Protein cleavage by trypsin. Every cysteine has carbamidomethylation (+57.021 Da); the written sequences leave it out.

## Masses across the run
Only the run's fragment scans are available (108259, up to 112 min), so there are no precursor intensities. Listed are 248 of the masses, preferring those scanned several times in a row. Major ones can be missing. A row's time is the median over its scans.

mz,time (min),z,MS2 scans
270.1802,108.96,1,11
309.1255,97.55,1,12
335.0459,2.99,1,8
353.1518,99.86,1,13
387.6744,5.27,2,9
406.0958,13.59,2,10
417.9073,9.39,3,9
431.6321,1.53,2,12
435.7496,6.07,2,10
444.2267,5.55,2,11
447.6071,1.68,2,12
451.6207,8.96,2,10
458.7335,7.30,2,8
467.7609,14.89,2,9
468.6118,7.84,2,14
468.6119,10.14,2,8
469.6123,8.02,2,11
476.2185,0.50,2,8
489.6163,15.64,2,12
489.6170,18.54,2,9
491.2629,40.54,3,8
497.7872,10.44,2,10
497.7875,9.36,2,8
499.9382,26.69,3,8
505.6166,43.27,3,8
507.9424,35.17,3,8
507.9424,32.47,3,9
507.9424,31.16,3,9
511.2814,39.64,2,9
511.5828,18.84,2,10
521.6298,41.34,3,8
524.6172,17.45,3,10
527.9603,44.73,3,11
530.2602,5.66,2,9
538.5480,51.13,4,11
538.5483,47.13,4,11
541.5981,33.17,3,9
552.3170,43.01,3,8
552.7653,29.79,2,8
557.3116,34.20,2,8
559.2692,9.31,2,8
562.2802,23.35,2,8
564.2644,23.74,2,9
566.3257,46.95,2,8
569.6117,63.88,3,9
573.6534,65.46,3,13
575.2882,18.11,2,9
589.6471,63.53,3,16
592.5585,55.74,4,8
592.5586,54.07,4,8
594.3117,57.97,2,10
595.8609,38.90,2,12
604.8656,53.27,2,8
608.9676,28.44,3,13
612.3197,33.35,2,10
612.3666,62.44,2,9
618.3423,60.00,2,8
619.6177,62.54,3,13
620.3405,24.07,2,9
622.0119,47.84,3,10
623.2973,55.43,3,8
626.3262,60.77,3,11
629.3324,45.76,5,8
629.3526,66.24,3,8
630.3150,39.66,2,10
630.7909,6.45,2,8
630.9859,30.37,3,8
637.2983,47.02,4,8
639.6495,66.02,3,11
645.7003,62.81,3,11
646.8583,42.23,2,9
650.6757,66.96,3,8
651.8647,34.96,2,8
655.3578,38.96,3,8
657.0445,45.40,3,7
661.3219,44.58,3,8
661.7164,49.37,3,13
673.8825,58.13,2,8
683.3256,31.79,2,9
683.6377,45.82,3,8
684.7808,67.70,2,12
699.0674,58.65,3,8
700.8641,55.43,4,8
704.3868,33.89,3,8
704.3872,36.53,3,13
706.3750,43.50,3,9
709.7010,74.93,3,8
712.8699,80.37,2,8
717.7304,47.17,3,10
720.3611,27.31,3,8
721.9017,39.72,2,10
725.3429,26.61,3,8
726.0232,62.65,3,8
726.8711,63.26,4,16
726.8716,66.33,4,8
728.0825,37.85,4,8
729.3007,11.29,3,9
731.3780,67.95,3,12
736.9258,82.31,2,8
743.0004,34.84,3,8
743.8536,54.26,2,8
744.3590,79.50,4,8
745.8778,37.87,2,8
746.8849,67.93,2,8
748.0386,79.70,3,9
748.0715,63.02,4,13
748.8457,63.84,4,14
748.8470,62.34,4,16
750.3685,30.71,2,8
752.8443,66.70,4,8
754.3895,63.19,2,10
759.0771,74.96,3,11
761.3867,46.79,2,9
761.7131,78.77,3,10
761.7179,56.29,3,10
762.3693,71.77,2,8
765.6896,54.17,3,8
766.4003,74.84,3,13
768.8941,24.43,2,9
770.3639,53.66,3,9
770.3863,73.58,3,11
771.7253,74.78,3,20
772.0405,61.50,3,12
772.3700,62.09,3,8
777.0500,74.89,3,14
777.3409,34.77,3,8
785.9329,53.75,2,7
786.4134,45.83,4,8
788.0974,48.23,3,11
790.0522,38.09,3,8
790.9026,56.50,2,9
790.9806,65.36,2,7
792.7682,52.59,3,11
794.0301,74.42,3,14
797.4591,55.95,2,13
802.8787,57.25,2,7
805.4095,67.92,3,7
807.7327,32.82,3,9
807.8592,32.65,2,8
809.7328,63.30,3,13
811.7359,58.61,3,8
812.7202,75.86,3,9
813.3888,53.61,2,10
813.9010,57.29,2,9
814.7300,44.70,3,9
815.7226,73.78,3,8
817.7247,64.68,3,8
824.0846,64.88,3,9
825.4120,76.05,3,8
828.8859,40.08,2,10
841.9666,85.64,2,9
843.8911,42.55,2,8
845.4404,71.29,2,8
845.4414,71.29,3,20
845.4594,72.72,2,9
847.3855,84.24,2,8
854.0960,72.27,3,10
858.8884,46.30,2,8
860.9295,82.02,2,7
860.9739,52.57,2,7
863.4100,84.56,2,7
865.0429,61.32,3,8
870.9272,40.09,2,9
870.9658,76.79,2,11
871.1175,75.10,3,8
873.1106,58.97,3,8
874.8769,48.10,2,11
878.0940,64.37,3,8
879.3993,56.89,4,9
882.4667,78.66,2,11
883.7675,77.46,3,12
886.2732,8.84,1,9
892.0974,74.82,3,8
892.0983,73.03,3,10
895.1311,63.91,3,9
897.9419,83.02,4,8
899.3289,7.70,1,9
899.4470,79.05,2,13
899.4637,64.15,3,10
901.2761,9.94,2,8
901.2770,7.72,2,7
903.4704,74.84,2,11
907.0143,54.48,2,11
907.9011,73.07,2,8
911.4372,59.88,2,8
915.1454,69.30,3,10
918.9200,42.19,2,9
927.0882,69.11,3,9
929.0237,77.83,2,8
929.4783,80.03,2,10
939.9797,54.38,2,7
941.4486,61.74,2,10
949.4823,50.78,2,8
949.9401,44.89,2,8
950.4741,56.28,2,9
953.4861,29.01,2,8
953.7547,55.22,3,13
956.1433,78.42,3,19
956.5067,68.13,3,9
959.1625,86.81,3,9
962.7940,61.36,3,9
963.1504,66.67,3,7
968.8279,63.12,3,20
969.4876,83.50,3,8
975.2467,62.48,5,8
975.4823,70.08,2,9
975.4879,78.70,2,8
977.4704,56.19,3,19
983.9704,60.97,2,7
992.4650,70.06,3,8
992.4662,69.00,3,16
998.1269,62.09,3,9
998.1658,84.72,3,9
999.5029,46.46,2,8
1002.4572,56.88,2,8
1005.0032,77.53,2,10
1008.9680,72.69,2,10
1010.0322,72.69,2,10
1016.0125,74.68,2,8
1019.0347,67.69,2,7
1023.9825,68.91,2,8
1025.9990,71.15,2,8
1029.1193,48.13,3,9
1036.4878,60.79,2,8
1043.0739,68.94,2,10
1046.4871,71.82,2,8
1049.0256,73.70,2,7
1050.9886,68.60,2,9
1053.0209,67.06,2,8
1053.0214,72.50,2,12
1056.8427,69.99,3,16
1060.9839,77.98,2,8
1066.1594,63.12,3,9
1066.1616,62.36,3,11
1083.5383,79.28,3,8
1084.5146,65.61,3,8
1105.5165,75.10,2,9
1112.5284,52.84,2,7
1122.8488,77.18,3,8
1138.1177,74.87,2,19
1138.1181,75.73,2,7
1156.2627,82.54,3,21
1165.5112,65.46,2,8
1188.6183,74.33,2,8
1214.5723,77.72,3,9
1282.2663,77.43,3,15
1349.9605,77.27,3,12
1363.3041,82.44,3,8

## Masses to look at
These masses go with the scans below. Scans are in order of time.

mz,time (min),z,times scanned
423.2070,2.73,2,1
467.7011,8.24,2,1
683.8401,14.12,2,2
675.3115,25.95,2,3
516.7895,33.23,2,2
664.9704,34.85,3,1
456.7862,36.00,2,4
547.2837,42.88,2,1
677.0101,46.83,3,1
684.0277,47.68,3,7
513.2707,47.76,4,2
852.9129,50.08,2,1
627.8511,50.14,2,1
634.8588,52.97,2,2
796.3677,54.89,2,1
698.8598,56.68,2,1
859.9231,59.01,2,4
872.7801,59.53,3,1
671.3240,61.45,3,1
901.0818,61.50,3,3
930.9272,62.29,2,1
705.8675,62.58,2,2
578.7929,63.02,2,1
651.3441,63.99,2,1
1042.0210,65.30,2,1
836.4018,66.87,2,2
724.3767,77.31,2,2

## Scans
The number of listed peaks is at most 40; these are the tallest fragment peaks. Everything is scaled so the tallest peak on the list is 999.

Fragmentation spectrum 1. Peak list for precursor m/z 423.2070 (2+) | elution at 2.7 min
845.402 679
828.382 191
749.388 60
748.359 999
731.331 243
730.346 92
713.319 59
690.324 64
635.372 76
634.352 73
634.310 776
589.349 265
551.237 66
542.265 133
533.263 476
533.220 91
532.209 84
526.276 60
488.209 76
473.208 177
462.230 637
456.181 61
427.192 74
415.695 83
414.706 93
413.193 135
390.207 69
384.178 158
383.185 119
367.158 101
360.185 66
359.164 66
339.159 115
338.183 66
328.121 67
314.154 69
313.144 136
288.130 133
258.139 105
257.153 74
Candidates, best first:
- PNTAWEK (95%)
Matched peaks:
462.230,y3
533.263,y4
634.310,y5
748.359,y6
313.144,b3
384.178,b4
258.139,y2-H2O
730.346,y6-H2O
731.331,y6-NH3
367.158,b4-NH3
845.402,precursor
359.164,internal-TAW
473.208,internal-NTAW
488.209,internal-TAWE

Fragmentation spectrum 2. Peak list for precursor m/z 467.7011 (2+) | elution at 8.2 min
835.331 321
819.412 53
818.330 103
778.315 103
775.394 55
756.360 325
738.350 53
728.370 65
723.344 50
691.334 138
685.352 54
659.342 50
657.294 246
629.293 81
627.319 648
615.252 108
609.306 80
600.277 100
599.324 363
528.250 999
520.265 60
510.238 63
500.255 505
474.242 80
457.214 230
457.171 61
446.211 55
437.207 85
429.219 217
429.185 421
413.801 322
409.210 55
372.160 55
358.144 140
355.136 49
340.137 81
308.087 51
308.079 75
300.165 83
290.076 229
Candidates, best first:
- VGYHAVEC (99%)
Matched peaks:
308.087,y2
615.252,y5
778.315,y6
835.331,y7
457.214,b4
528.250,b5
627.319,b6
756.360,b7
290.076,y2-H2O
510.238,b5-H2O
609.306,b6-H2O
738.350,b7-H2O
429.219,a4
500.255,a5
599.324,a6
728.370,a7
372.160,internal-YHA
429.185,internal-GYHA
437.207,internal-HAVE

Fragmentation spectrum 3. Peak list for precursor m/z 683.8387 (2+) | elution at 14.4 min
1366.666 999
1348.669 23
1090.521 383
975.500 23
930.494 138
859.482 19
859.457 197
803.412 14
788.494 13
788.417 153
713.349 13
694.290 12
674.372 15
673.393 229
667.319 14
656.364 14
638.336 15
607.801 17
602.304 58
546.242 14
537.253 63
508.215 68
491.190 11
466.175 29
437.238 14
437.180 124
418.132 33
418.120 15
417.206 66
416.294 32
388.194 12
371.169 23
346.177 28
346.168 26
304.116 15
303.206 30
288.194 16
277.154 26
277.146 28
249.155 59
Candidates, best first:
- YLCAADGAELRK (99%)
Matched peaks:
303.206,y2
416.294,y3
673.393,y6
788.417,y7
859.457,y8
930.494,y9
1090.521,y10
602.304,y11²⁺
277.154,b2
437.180,b3
508.215,b4
694.290,b6
656.364,y6-NH3
537.253,y10-NH3²⁺
249.155,a2
1366.666,precursor
418.132,internal-CAAD

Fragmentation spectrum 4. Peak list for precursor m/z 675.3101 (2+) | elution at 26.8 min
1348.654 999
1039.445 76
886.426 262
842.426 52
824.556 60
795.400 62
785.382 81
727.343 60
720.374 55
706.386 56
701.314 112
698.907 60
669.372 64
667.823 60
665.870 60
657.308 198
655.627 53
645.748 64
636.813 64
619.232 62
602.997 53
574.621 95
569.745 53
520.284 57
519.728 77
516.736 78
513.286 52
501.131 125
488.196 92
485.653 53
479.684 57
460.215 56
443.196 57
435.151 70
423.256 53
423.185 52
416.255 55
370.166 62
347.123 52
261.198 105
Candidates, best first: no reliable match

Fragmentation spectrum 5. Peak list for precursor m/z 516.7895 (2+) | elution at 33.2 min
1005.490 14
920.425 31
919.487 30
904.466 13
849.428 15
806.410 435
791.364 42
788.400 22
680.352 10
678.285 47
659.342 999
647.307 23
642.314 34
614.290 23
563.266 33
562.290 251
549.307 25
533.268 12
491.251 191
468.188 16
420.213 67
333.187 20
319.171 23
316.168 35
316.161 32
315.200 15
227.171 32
Candidates, best first:
- LIFPAATSGR (99%)
Matched peaks:
319.171,y3
420.213,y4
491.251,y5
562.290,y6
659.342,y7
806.410,y8
919.487,y9
227.171,b2
642.314,y7-NH3
788.400,y8-H2O
316.161,internal-FPA

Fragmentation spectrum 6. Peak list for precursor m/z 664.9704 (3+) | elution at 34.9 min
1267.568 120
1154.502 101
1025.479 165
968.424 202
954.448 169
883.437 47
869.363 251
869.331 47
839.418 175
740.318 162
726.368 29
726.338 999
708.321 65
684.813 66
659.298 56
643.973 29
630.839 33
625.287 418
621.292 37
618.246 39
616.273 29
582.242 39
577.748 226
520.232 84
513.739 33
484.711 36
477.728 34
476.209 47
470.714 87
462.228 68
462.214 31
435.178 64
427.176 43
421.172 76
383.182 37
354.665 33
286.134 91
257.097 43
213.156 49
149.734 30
Candidates, best first:
- ATDHLSDEVADITYSNNK (99%)
Matched peaks:
462.228,y4
726.338,y6
839.418,y7
954.448,y8
477.728,y8²⁺
1025.479,y9
625.287,b6
740.318,b7
869.363,b8
435.178,b8²⁺
968.424,b9
484.711,b9²⁺
520.232,b10²⁺
1154.502,b11
577.748,b11²⁺
1267.568,b12
684.813,b13²⁺
708.321,y6-H2O
354.665,y6-H2O²⁺
659.298,precursor-NH3³⁺

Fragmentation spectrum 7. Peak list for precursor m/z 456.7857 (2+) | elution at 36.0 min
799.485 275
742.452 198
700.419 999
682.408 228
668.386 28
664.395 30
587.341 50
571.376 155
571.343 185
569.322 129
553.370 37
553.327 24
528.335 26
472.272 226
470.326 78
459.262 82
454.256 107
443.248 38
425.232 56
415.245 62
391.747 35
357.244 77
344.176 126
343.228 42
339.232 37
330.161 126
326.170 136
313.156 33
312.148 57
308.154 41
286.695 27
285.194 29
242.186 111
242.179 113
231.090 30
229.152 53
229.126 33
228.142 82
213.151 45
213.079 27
Candidates, best first:
- LVETLKPL (99%)
Matched peaks:
229.152,y2
357.244,y3
470.326,y4
571.376,y5
700.419,y6
799.485,y7
443.248,b4
553.370,y5-H2O
682.408,y6-H2O
425.232,b4-H2O
242.186,internal-LK
326.170,internal-ETL-H2O
330.161,internal-VET
344.176,internal-ETL
472.272,internal-ETLK

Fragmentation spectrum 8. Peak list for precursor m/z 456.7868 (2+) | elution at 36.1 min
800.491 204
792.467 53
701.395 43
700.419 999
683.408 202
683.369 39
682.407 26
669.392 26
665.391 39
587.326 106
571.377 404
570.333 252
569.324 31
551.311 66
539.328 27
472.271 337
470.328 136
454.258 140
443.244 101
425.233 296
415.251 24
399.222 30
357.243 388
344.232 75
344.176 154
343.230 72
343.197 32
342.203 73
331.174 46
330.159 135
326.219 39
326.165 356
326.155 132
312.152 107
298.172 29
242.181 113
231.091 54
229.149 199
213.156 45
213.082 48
Same precursor as scan 7 and at about the same time. Shared peaks include that scan's b4, y2, y3, y4, y5 and y6.
Candidates, best first:
- LVETLKPL (95%)
Matched peaks:
229.149,y2
357.243,y3
470.328,y4
571.377,y5
700.419,y6
213.156,b2
342.203,b3
443.244,b4
682.407,y6-H2O
683.408,y6-NH3
425.233,b4-H2O
415.251,a4
312.152,internal-VET-H2O
326.165,internal-ETL-H2O
330.159,internal-VET
343.230,internal-TLK
344.176,internal-ETL
472.271,internal-ETLK

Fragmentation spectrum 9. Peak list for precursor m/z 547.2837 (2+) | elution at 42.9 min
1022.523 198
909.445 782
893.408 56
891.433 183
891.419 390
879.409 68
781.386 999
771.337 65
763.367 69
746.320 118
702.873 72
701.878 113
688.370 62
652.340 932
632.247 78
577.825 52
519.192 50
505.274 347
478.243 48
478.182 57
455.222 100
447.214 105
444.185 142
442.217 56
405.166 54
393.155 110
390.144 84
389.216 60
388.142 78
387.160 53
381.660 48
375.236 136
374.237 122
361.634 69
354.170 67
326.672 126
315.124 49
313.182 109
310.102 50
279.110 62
Candidates, best first:
- ALQEFMNIK (99%)
Matched peaks:
374.237,y3
505.274,y4
652.340,y5
326.672,y5²⁺
781.386,y6
909.445,y7
455.222,y7²⁺
1022.523,y8
313.182,b3
442.217,b4
763.367,y6-H2O
891.433,y7-H2O
393.155,internal-FMN

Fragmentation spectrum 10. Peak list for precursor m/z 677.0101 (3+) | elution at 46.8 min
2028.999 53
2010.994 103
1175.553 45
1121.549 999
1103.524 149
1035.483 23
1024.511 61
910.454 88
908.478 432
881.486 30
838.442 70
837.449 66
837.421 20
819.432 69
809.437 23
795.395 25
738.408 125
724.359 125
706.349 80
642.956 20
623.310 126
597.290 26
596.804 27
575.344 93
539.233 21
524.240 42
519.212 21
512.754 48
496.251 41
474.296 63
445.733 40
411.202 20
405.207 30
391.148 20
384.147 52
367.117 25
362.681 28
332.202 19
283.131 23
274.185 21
Candidates, best first:
- TGDHLVTLAPNGDYTTVVR (99%)
Matched peaks:
274.185,y2
474.296,y4
575.344,y5
738.408,y6
910.454,y8
1024.511,y9
512.754,y9²⁺
1121.549,y10
596.804,y11²⁺
524.240,b5
623.310,b6
724.359,b7
362.681,b7²⁺
837.449,b8
908.478,b9
1103.524,y10-H2O
1175.553,y11-NH3
706.349,b7-H2O
819.432,b8-H2O
445.733,b9-H2O²⁺
496.251,a5
384.147,internal-PNGD

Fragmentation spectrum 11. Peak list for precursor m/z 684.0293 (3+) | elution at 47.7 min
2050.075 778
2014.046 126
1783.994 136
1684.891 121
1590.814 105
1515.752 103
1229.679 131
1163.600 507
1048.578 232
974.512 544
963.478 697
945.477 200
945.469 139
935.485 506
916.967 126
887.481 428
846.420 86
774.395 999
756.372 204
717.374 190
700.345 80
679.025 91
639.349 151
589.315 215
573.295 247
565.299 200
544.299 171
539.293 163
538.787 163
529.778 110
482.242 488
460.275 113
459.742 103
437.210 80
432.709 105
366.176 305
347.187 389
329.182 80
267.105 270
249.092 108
Candidates, best first:
- EHVAKPSDVLSIGQEIEAK (99%)
Matched peaks:
347.187,y3
460.275,y4
589.315,y5
717.374,y6
774.395,y7
887.481,y8
974.512,y9
544.299,y10²⁺
1684.891,y16
1783.994,y17
267.105,b2
366.176,b3
437.210,b4
565.299,b5
432.709,b8²⁺
963.478,b9
482.242,b9²⁺
538.787,b10²⁺
1163.600,b11
1590.814,b15
916.967,b17²⁺
329.182,y3-H2O
700.345,y6-NH3
756.372,y7-H2O
249.092,b2-H2O
846.420,b8-H2O
945.477,b9-H2O
529.778,b10-H2O²⁺
573.295,b11-H2O²⁺
935.485,a9
2050.075,precursor
539.293,b10²⁺ iso1

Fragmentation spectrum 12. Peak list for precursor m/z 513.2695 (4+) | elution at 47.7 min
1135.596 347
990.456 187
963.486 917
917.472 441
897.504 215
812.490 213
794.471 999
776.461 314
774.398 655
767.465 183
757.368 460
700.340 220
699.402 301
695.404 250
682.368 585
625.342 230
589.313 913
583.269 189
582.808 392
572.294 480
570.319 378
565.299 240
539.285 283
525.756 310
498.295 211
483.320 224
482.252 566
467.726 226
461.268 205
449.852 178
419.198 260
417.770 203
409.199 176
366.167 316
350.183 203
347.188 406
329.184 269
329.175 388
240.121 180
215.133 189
Same neutral mass as scan 11, at another charge and at about the same time. Recurring here: scan 11's b3, b5, b9, b9²⁺, y3, y5 and y7.
Candidates, best first:
- EHVAKPSDVLSIGQEIEAK (90%)
Matched peaks:
347.188,y3
589.313,y5
774.398,y7
366.167,b3
565.299,b5
963.486,b9
482.252,b9²⁺
329.184,y3-H2O
572.294,y5-NH3
700.340,y6-NH3
350.183,y6-H2O²⁺
757.368,y7-NH3
419.198,b4-H2O

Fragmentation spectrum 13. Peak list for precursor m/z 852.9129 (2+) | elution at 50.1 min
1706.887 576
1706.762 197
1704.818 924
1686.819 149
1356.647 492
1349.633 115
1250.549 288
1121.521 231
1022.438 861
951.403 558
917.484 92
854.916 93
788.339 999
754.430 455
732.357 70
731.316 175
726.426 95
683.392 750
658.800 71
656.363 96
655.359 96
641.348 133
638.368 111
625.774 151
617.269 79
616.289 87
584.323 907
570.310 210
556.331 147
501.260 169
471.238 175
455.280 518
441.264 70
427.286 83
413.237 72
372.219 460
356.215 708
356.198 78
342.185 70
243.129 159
Candidates, best first:
- LELVEVAYGDDEPQK (99%)
Matched peaks:
372.219,y3
501.260,y4
616.289,y5
731.316,y6
788.339,y7
951.403,y8
1022.438,y9
1121.521,y10
1250.549,y11
625.774,y11²⁺
1349.633,y12
243.129,b2
356.215,b3
455.280,b4
584.323,b5
683.392,b6
754.430,b7
917.484,b8
617.269,y11-NH3²⁺
427.286,a4
556.331,a5
1704.818,precursor
441.264,internal-LVEV
471.238,internal-ELVE

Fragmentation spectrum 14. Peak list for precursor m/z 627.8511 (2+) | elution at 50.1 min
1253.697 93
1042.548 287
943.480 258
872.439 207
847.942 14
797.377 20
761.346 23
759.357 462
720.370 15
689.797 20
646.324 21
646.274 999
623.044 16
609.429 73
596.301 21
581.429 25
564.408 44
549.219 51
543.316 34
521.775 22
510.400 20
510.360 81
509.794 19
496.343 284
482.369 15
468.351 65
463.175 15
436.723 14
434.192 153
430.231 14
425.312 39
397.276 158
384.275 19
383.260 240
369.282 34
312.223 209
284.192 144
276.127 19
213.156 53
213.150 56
Candidates, best first:
- VIVALLPDSGDR (99%)
Matched peaks:
434.192,y4
549.219,y5
646.274,y6
759.357,y7
872.439,y8
436.723,y8²⁺
943.480,y9
1042.548,y10
521.775,y10²⁺
213.156,b2
312.223,b3
383.260,b4
496.343,b5
609.429,b6
468.351,a5
581.429,a6
284.192,internal-IVA
397.276,internal-IVAL

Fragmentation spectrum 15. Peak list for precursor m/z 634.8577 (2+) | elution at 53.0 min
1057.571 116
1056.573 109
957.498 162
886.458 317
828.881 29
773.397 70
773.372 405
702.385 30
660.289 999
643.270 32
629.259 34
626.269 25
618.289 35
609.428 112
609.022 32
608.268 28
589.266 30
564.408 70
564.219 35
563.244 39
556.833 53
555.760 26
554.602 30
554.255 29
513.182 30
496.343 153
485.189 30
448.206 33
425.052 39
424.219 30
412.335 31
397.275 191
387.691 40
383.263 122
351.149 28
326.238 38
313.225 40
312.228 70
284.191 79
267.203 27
Candidates, best first: unassigned

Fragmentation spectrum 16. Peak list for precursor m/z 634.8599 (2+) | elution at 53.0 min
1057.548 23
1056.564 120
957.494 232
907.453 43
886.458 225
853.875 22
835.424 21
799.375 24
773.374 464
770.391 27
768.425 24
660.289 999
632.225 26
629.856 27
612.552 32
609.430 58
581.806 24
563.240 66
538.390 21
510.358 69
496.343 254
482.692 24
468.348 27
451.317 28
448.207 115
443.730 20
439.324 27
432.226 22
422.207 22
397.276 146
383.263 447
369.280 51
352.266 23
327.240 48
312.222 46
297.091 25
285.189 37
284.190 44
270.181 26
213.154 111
Candidates, best first: no reliable match

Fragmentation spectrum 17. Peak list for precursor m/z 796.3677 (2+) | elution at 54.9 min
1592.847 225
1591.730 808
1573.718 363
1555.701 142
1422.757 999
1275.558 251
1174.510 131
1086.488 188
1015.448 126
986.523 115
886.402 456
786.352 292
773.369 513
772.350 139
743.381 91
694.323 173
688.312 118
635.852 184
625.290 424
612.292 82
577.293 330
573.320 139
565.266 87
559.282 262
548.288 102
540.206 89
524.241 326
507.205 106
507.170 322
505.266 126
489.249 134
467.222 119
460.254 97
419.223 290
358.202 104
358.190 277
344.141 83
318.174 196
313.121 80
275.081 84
Candidates, best first:
- GFLTSAEEFTGNYR (90%)
Matched peaks:
886.402,y7
1015.448,y8
1086.488,y9
694.323,y12²⁺
318.174,b3
419.223,b4
577.293,b6
559.282,b6-H2O
1591.730,precursor

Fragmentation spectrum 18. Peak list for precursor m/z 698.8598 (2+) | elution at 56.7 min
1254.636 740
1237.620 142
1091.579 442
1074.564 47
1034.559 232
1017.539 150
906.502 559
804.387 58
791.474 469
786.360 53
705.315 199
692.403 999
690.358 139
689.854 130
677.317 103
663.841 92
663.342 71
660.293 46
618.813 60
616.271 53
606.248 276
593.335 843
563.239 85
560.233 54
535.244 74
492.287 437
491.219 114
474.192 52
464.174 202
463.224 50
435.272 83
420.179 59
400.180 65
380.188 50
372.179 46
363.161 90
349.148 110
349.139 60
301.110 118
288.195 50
Candidates, best first:
- AAYGQDVVTGFLR (99%)
Matched peaks:
435.272,y3
492.287,y4
593.335,y5
692.403,y6
791.474,y7
906.502,y8
1034.559,y9
1091.579,y10
1254.636,y11
663.342,y12²⁺
363.161,b4
491.219,b5
606.248,b6
705.315,b7
804.387,b8
1017.539,y9-NH3
1074.564,y10-NH3
1237.620,y11-NH3
618.813,y11-H2O²⁺
474.192,b5-NH3
786.360,b8-H2O
463.224,a5
677.317,a7
689.854,precursor-H2O²⁺
690.358,precursor-NH3²⁺
301.110,internal-GQD
349.148,internal-YGQ
400.180,internal-GQDV
464.174,internal-YGQD
663.841,y12²⁺ iso1

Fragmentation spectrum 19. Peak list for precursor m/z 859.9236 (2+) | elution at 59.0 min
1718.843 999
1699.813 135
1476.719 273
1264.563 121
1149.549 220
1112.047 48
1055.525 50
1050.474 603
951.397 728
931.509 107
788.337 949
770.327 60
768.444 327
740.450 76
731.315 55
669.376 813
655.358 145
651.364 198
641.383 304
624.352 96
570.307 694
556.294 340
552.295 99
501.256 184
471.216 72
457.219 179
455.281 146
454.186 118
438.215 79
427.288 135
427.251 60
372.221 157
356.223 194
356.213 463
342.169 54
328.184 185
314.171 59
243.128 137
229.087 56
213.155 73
Candidates, best first:
- LELVE(+14.02)AVYGDDEPQK (45%)
- LELVE(+14.02)VAYGDDEPQK (30%)
The order of two neighbouring residues is in doubt.
Matched peaks (top candidate):
372.221,y3
501.256,y4
731.315,y6
788.337,y7
951.397,y8
1050.474,y9
1264.563,y11
1476.719,y13
243.128,b2
356.213,b3
455.281,b4
669.376,b6
768.444,b7
931.509,b8
770.327,y7-H2O
651.364,b6-H2O
427.288,a4
641.383,a6
740.450,a7
1718.843,precursor
314.171,internal-VE(+14.02)A
427.251,internal-LVE(+14.02)A

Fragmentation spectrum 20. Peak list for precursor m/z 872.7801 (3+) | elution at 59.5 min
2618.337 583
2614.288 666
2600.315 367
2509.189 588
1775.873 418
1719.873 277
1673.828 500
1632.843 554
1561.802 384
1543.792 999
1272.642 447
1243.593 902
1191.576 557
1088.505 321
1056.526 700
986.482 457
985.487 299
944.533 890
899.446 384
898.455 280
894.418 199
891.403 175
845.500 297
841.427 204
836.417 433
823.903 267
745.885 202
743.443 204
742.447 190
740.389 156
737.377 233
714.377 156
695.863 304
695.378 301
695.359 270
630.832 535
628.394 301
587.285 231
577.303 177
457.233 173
Candidates, best first:
- VEDIKAANDMGVICGVTTNPSLIAK (90%)
Matched peaks:
628.394,y6
742.447,y7
944.533,y9
630.832,y12²⁺
1775.873,y17
457.233,b4
841.427,b8
1243.593,b12
1191.576,b23-NH3²⁺
Probably mixed in: KYTDETGVPVTVVTAASGTYESTLK, 3+, precursor 873.11. Ions: b8 894.418, b15 1561.802, b16 1632.843, b17 1719.873

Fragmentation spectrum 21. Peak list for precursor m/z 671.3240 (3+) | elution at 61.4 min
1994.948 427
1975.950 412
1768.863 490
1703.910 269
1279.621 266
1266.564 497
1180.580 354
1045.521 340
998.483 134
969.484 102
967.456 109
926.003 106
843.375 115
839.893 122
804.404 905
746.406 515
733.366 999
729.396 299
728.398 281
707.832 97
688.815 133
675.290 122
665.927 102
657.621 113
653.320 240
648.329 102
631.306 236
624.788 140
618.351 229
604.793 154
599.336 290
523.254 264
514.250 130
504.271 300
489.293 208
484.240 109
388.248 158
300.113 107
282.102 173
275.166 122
Candidates, best first:
- EIKIDFPSDYADETLAGK (90%)
Matched peaks:
275.166,y3
388.248,y4
489.293,y5
618.351,y6
733.366,y7
804.404,y8
967.456,y9
484.240,y9²⁺
1266.564,y12
599.336,b5
746.406,b6
1045.521,b9
523.254,b9²⁺
604.793,b10²⁺
1279.621,b11
624.788,y12-H2O²⁺
728.398,b6-H2O
729.396,b6-NH3
514.250,b9-H2O²⁺
631.306,b11-H2O²⁺
688.815,b12-H2O²⁺

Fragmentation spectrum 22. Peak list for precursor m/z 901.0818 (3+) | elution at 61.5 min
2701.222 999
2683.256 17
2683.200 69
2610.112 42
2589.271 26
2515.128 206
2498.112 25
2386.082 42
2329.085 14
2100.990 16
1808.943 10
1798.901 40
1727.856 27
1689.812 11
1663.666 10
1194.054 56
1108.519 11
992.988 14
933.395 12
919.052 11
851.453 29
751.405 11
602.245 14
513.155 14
Candidates, best first:
- SVEGNDDWANDASDKFVTNGAFTLK (90%)
Matched peaks:
851.453,y8
1727.856,y16
1798.901,y17
992.988,y18²⁺
2329.085,y21
2386.082,y22
2515.128,y23
602.245,b6
2498.112,y23-NH3
2701.222,precursor

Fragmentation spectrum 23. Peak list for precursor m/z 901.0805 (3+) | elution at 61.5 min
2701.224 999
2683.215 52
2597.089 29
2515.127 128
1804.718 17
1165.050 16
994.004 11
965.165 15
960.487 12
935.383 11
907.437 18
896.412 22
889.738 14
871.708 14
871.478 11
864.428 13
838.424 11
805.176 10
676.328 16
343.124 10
Candidates, best first:
- SVEGNDDWANDASDKFVTNGAFTLK (60%)
Matched peaks:
864.428,y16²⁺
1165.050,y21²⁺
2515.127,y23
2701.224,precursor

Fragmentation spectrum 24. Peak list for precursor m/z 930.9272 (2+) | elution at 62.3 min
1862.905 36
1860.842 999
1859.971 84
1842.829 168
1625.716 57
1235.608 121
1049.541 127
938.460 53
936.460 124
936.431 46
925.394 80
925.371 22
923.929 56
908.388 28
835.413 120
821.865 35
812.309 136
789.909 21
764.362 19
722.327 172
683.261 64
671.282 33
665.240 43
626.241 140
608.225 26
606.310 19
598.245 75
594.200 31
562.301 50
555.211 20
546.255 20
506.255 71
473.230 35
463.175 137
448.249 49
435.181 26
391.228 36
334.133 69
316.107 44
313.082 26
Candidates, best first:
- FADEYGELTLCNGMIK (99%)
Matched peaks:
391.228,y3
448.249,y4
562.301,y5
722.327,y6
835.413,y7
936.460,y8
1049.541,y9
1235.608,y11
764.362,y13²⁺
821.865,y14²⁺
334.133,b3
463.175,b4
626.241,b5
683.261,b6
812.309,b7
925.394,b8
1625.716,y14-NH3
608.225,b5-H2O
665.240,b6-H2O
435.181,a4
598.245,a5
1860.842,precursor

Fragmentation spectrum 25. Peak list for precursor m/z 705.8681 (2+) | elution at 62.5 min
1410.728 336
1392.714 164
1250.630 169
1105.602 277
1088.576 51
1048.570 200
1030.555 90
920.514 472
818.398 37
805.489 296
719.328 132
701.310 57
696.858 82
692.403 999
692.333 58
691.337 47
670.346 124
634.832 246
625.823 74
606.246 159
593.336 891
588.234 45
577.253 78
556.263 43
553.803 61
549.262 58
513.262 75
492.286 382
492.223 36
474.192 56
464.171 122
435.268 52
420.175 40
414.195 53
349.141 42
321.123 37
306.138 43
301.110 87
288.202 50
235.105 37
Candidates, best first: not identified

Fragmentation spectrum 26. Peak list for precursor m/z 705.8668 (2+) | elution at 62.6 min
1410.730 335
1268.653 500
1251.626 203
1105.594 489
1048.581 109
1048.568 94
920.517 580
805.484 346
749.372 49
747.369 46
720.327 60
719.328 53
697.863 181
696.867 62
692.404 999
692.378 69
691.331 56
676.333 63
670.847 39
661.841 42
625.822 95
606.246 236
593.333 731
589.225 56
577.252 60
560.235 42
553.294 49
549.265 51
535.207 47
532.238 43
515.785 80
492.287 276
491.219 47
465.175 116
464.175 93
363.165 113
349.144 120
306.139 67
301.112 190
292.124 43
Candidates, best first: unassigned

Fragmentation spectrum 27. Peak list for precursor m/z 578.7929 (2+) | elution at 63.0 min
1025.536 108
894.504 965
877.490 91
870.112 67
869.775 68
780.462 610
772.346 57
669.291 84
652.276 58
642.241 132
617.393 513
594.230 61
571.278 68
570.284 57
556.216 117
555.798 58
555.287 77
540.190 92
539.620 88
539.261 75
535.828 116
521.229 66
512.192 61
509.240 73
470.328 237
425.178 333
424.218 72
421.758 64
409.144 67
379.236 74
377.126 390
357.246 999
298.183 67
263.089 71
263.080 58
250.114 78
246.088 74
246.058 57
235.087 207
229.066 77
Candidates, best first:
- MMNYFLPLK (99%)
Matched peaks:
357.246,y3
470.328,y4
617.393,y5
780.462,y6
894.504,y7
1025.536,y8
263.089,b2
377.126,b3
540.190,b4
877.490,y7-NH3
235.087,a2
512.192,a4
570.284,precursor-NH3²⁺
246.088,internal-MN
424.218,internal-YFL
425.178,internal-NYF
556.216,internal-MNYF

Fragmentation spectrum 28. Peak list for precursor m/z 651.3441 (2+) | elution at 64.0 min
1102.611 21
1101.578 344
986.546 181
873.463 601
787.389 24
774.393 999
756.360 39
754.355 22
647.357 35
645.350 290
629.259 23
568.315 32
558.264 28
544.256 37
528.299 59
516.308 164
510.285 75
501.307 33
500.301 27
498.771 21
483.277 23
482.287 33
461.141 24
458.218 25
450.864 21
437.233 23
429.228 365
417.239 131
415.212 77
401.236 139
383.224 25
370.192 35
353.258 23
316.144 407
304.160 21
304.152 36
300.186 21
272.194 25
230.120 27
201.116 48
Candidates, best first:
- SIDLVEEVIER (99%)
Matched peaks:
304.160,y2
417.239,y3
516.308,y4
645.350,y5
774.393,y6
873.463,y7
437.233,y7²⁺
986.546,y8
1101.578,y9
316.144,b3
429.228,b4
528.299,b5
510.285,b5-H2O
401.236,a4
500.301,a5

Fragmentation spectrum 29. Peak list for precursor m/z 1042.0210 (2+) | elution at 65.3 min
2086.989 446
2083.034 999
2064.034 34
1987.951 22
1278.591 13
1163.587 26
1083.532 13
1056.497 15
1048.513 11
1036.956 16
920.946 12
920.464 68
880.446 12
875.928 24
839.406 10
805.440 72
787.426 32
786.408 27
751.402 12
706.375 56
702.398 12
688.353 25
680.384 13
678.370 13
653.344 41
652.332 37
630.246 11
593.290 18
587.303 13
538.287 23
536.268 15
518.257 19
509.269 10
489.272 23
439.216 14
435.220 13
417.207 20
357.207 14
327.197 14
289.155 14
Candidates, best first:
- YGLTTGLVDPADEVYTVNR (99%)
Matched peaks:
289.155,y2
489.272,y4
652.332,y5
751.402,y6
880.446,y7
1278.591,y11
435.220,b4
536.268,b5
593.290,b6
706.375,b7
805.440,b8
920.464,b9
1048.513,y9-H2O
417.207,b4-H2O
518.257,b5-H2O
688.353,b7-H2O
787.426,b8-H2O

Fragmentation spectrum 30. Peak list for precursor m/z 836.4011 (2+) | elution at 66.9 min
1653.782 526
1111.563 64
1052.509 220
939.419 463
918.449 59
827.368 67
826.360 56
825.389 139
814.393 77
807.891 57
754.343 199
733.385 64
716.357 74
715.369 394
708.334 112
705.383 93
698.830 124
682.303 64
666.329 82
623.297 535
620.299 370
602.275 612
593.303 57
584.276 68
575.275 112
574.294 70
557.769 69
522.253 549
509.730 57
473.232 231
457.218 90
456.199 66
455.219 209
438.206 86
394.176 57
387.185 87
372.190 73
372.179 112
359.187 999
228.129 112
Candidates, best first:
- GSLNTFLNAMTYPDK (99%)
Matched peaks:
359.187,y3
522.253,y4
623.297,y5
754.343,y6
825.389,y7
939.419,y8
1052.509,y9
807.891,y14²⁺
372.190,b4
473.232,b5
620.299,b6
733.385,b7
918.449,b9
698.830,y12-H2O²⁺
455.219,b5-H2O
456.199,b5-NH3
715.369,b7-H2O
716.357,b7-NH3

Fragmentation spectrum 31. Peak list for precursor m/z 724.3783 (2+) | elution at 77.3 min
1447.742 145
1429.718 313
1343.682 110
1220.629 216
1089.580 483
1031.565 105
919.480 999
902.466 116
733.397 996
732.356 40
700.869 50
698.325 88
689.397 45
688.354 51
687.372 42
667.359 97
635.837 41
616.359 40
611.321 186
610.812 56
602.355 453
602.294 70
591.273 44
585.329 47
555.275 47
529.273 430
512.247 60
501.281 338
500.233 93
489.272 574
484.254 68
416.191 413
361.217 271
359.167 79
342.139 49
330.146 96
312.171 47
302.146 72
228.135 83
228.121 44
Candidates, best first:
- NIMGLWMIQSVR (99%)
Matched peaks:
361.217,y3
489.272,y4
602.355,y5
733.397,y6
919.480,y7
1089.580,y9
1220.629,y10
610.812,y10²⁺
667.359,y11²⁺
228.135,b2
359.167,b3
416.191,b4
529.273,b5
585.329,y5-NH3
902.466,y7-NH3
602.294,y10-NH3²⁺
512.247,b5-NH3
698.325,b6-NH3
501.281,a5
1447.742,precursor

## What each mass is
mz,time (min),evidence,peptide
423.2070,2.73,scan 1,PNTAWEK
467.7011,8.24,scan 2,VGYHAVEC
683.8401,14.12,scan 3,YLCAADGAELRK
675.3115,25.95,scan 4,unknown
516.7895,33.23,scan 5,LIFPAATSGR
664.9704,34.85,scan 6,ATDHLSDEVADITYSNNK
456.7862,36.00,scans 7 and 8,LVETLKPL
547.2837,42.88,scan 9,ALQEFMNIK
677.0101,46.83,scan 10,TGDHLVTLAPNGDYTTVVR
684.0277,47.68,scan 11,EHVAKPSDVLSIGQEIEAK
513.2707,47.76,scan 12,EHVAKPSDVLSIGQEIEAK
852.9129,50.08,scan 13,LELVEVAYGDDEPQK
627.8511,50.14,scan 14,VIVALLPDSGDR
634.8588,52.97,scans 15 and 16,unknown
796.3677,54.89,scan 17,GFLTSAEEFTGNYR
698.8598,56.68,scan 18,AAYGQDVVTGFLR
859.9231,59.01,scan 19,LELVE(+14.02)AVYGDDEPQK (only a guess)
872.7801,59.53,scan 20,VEDIKAANDMGVICGVTTNPSLIAK
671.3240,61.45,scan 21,EIKIDFPSDYADETLAGK
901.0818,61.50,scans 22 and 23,SVEGNDDWANDASDKFVTNGAFTLK
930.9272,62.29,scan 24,FADEYGELTLCNGMIK
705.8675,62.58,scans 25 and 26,unknown
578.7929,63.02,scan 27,MMNYFLPLK
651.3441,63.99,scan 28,SIDLVEEVIER
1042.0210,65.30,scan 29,YGLTTGLVDPADEVYTVNR
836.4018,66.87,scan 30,GSLNTFLNAMTYPDK
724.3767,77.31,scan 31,NIMGLWMIQSVR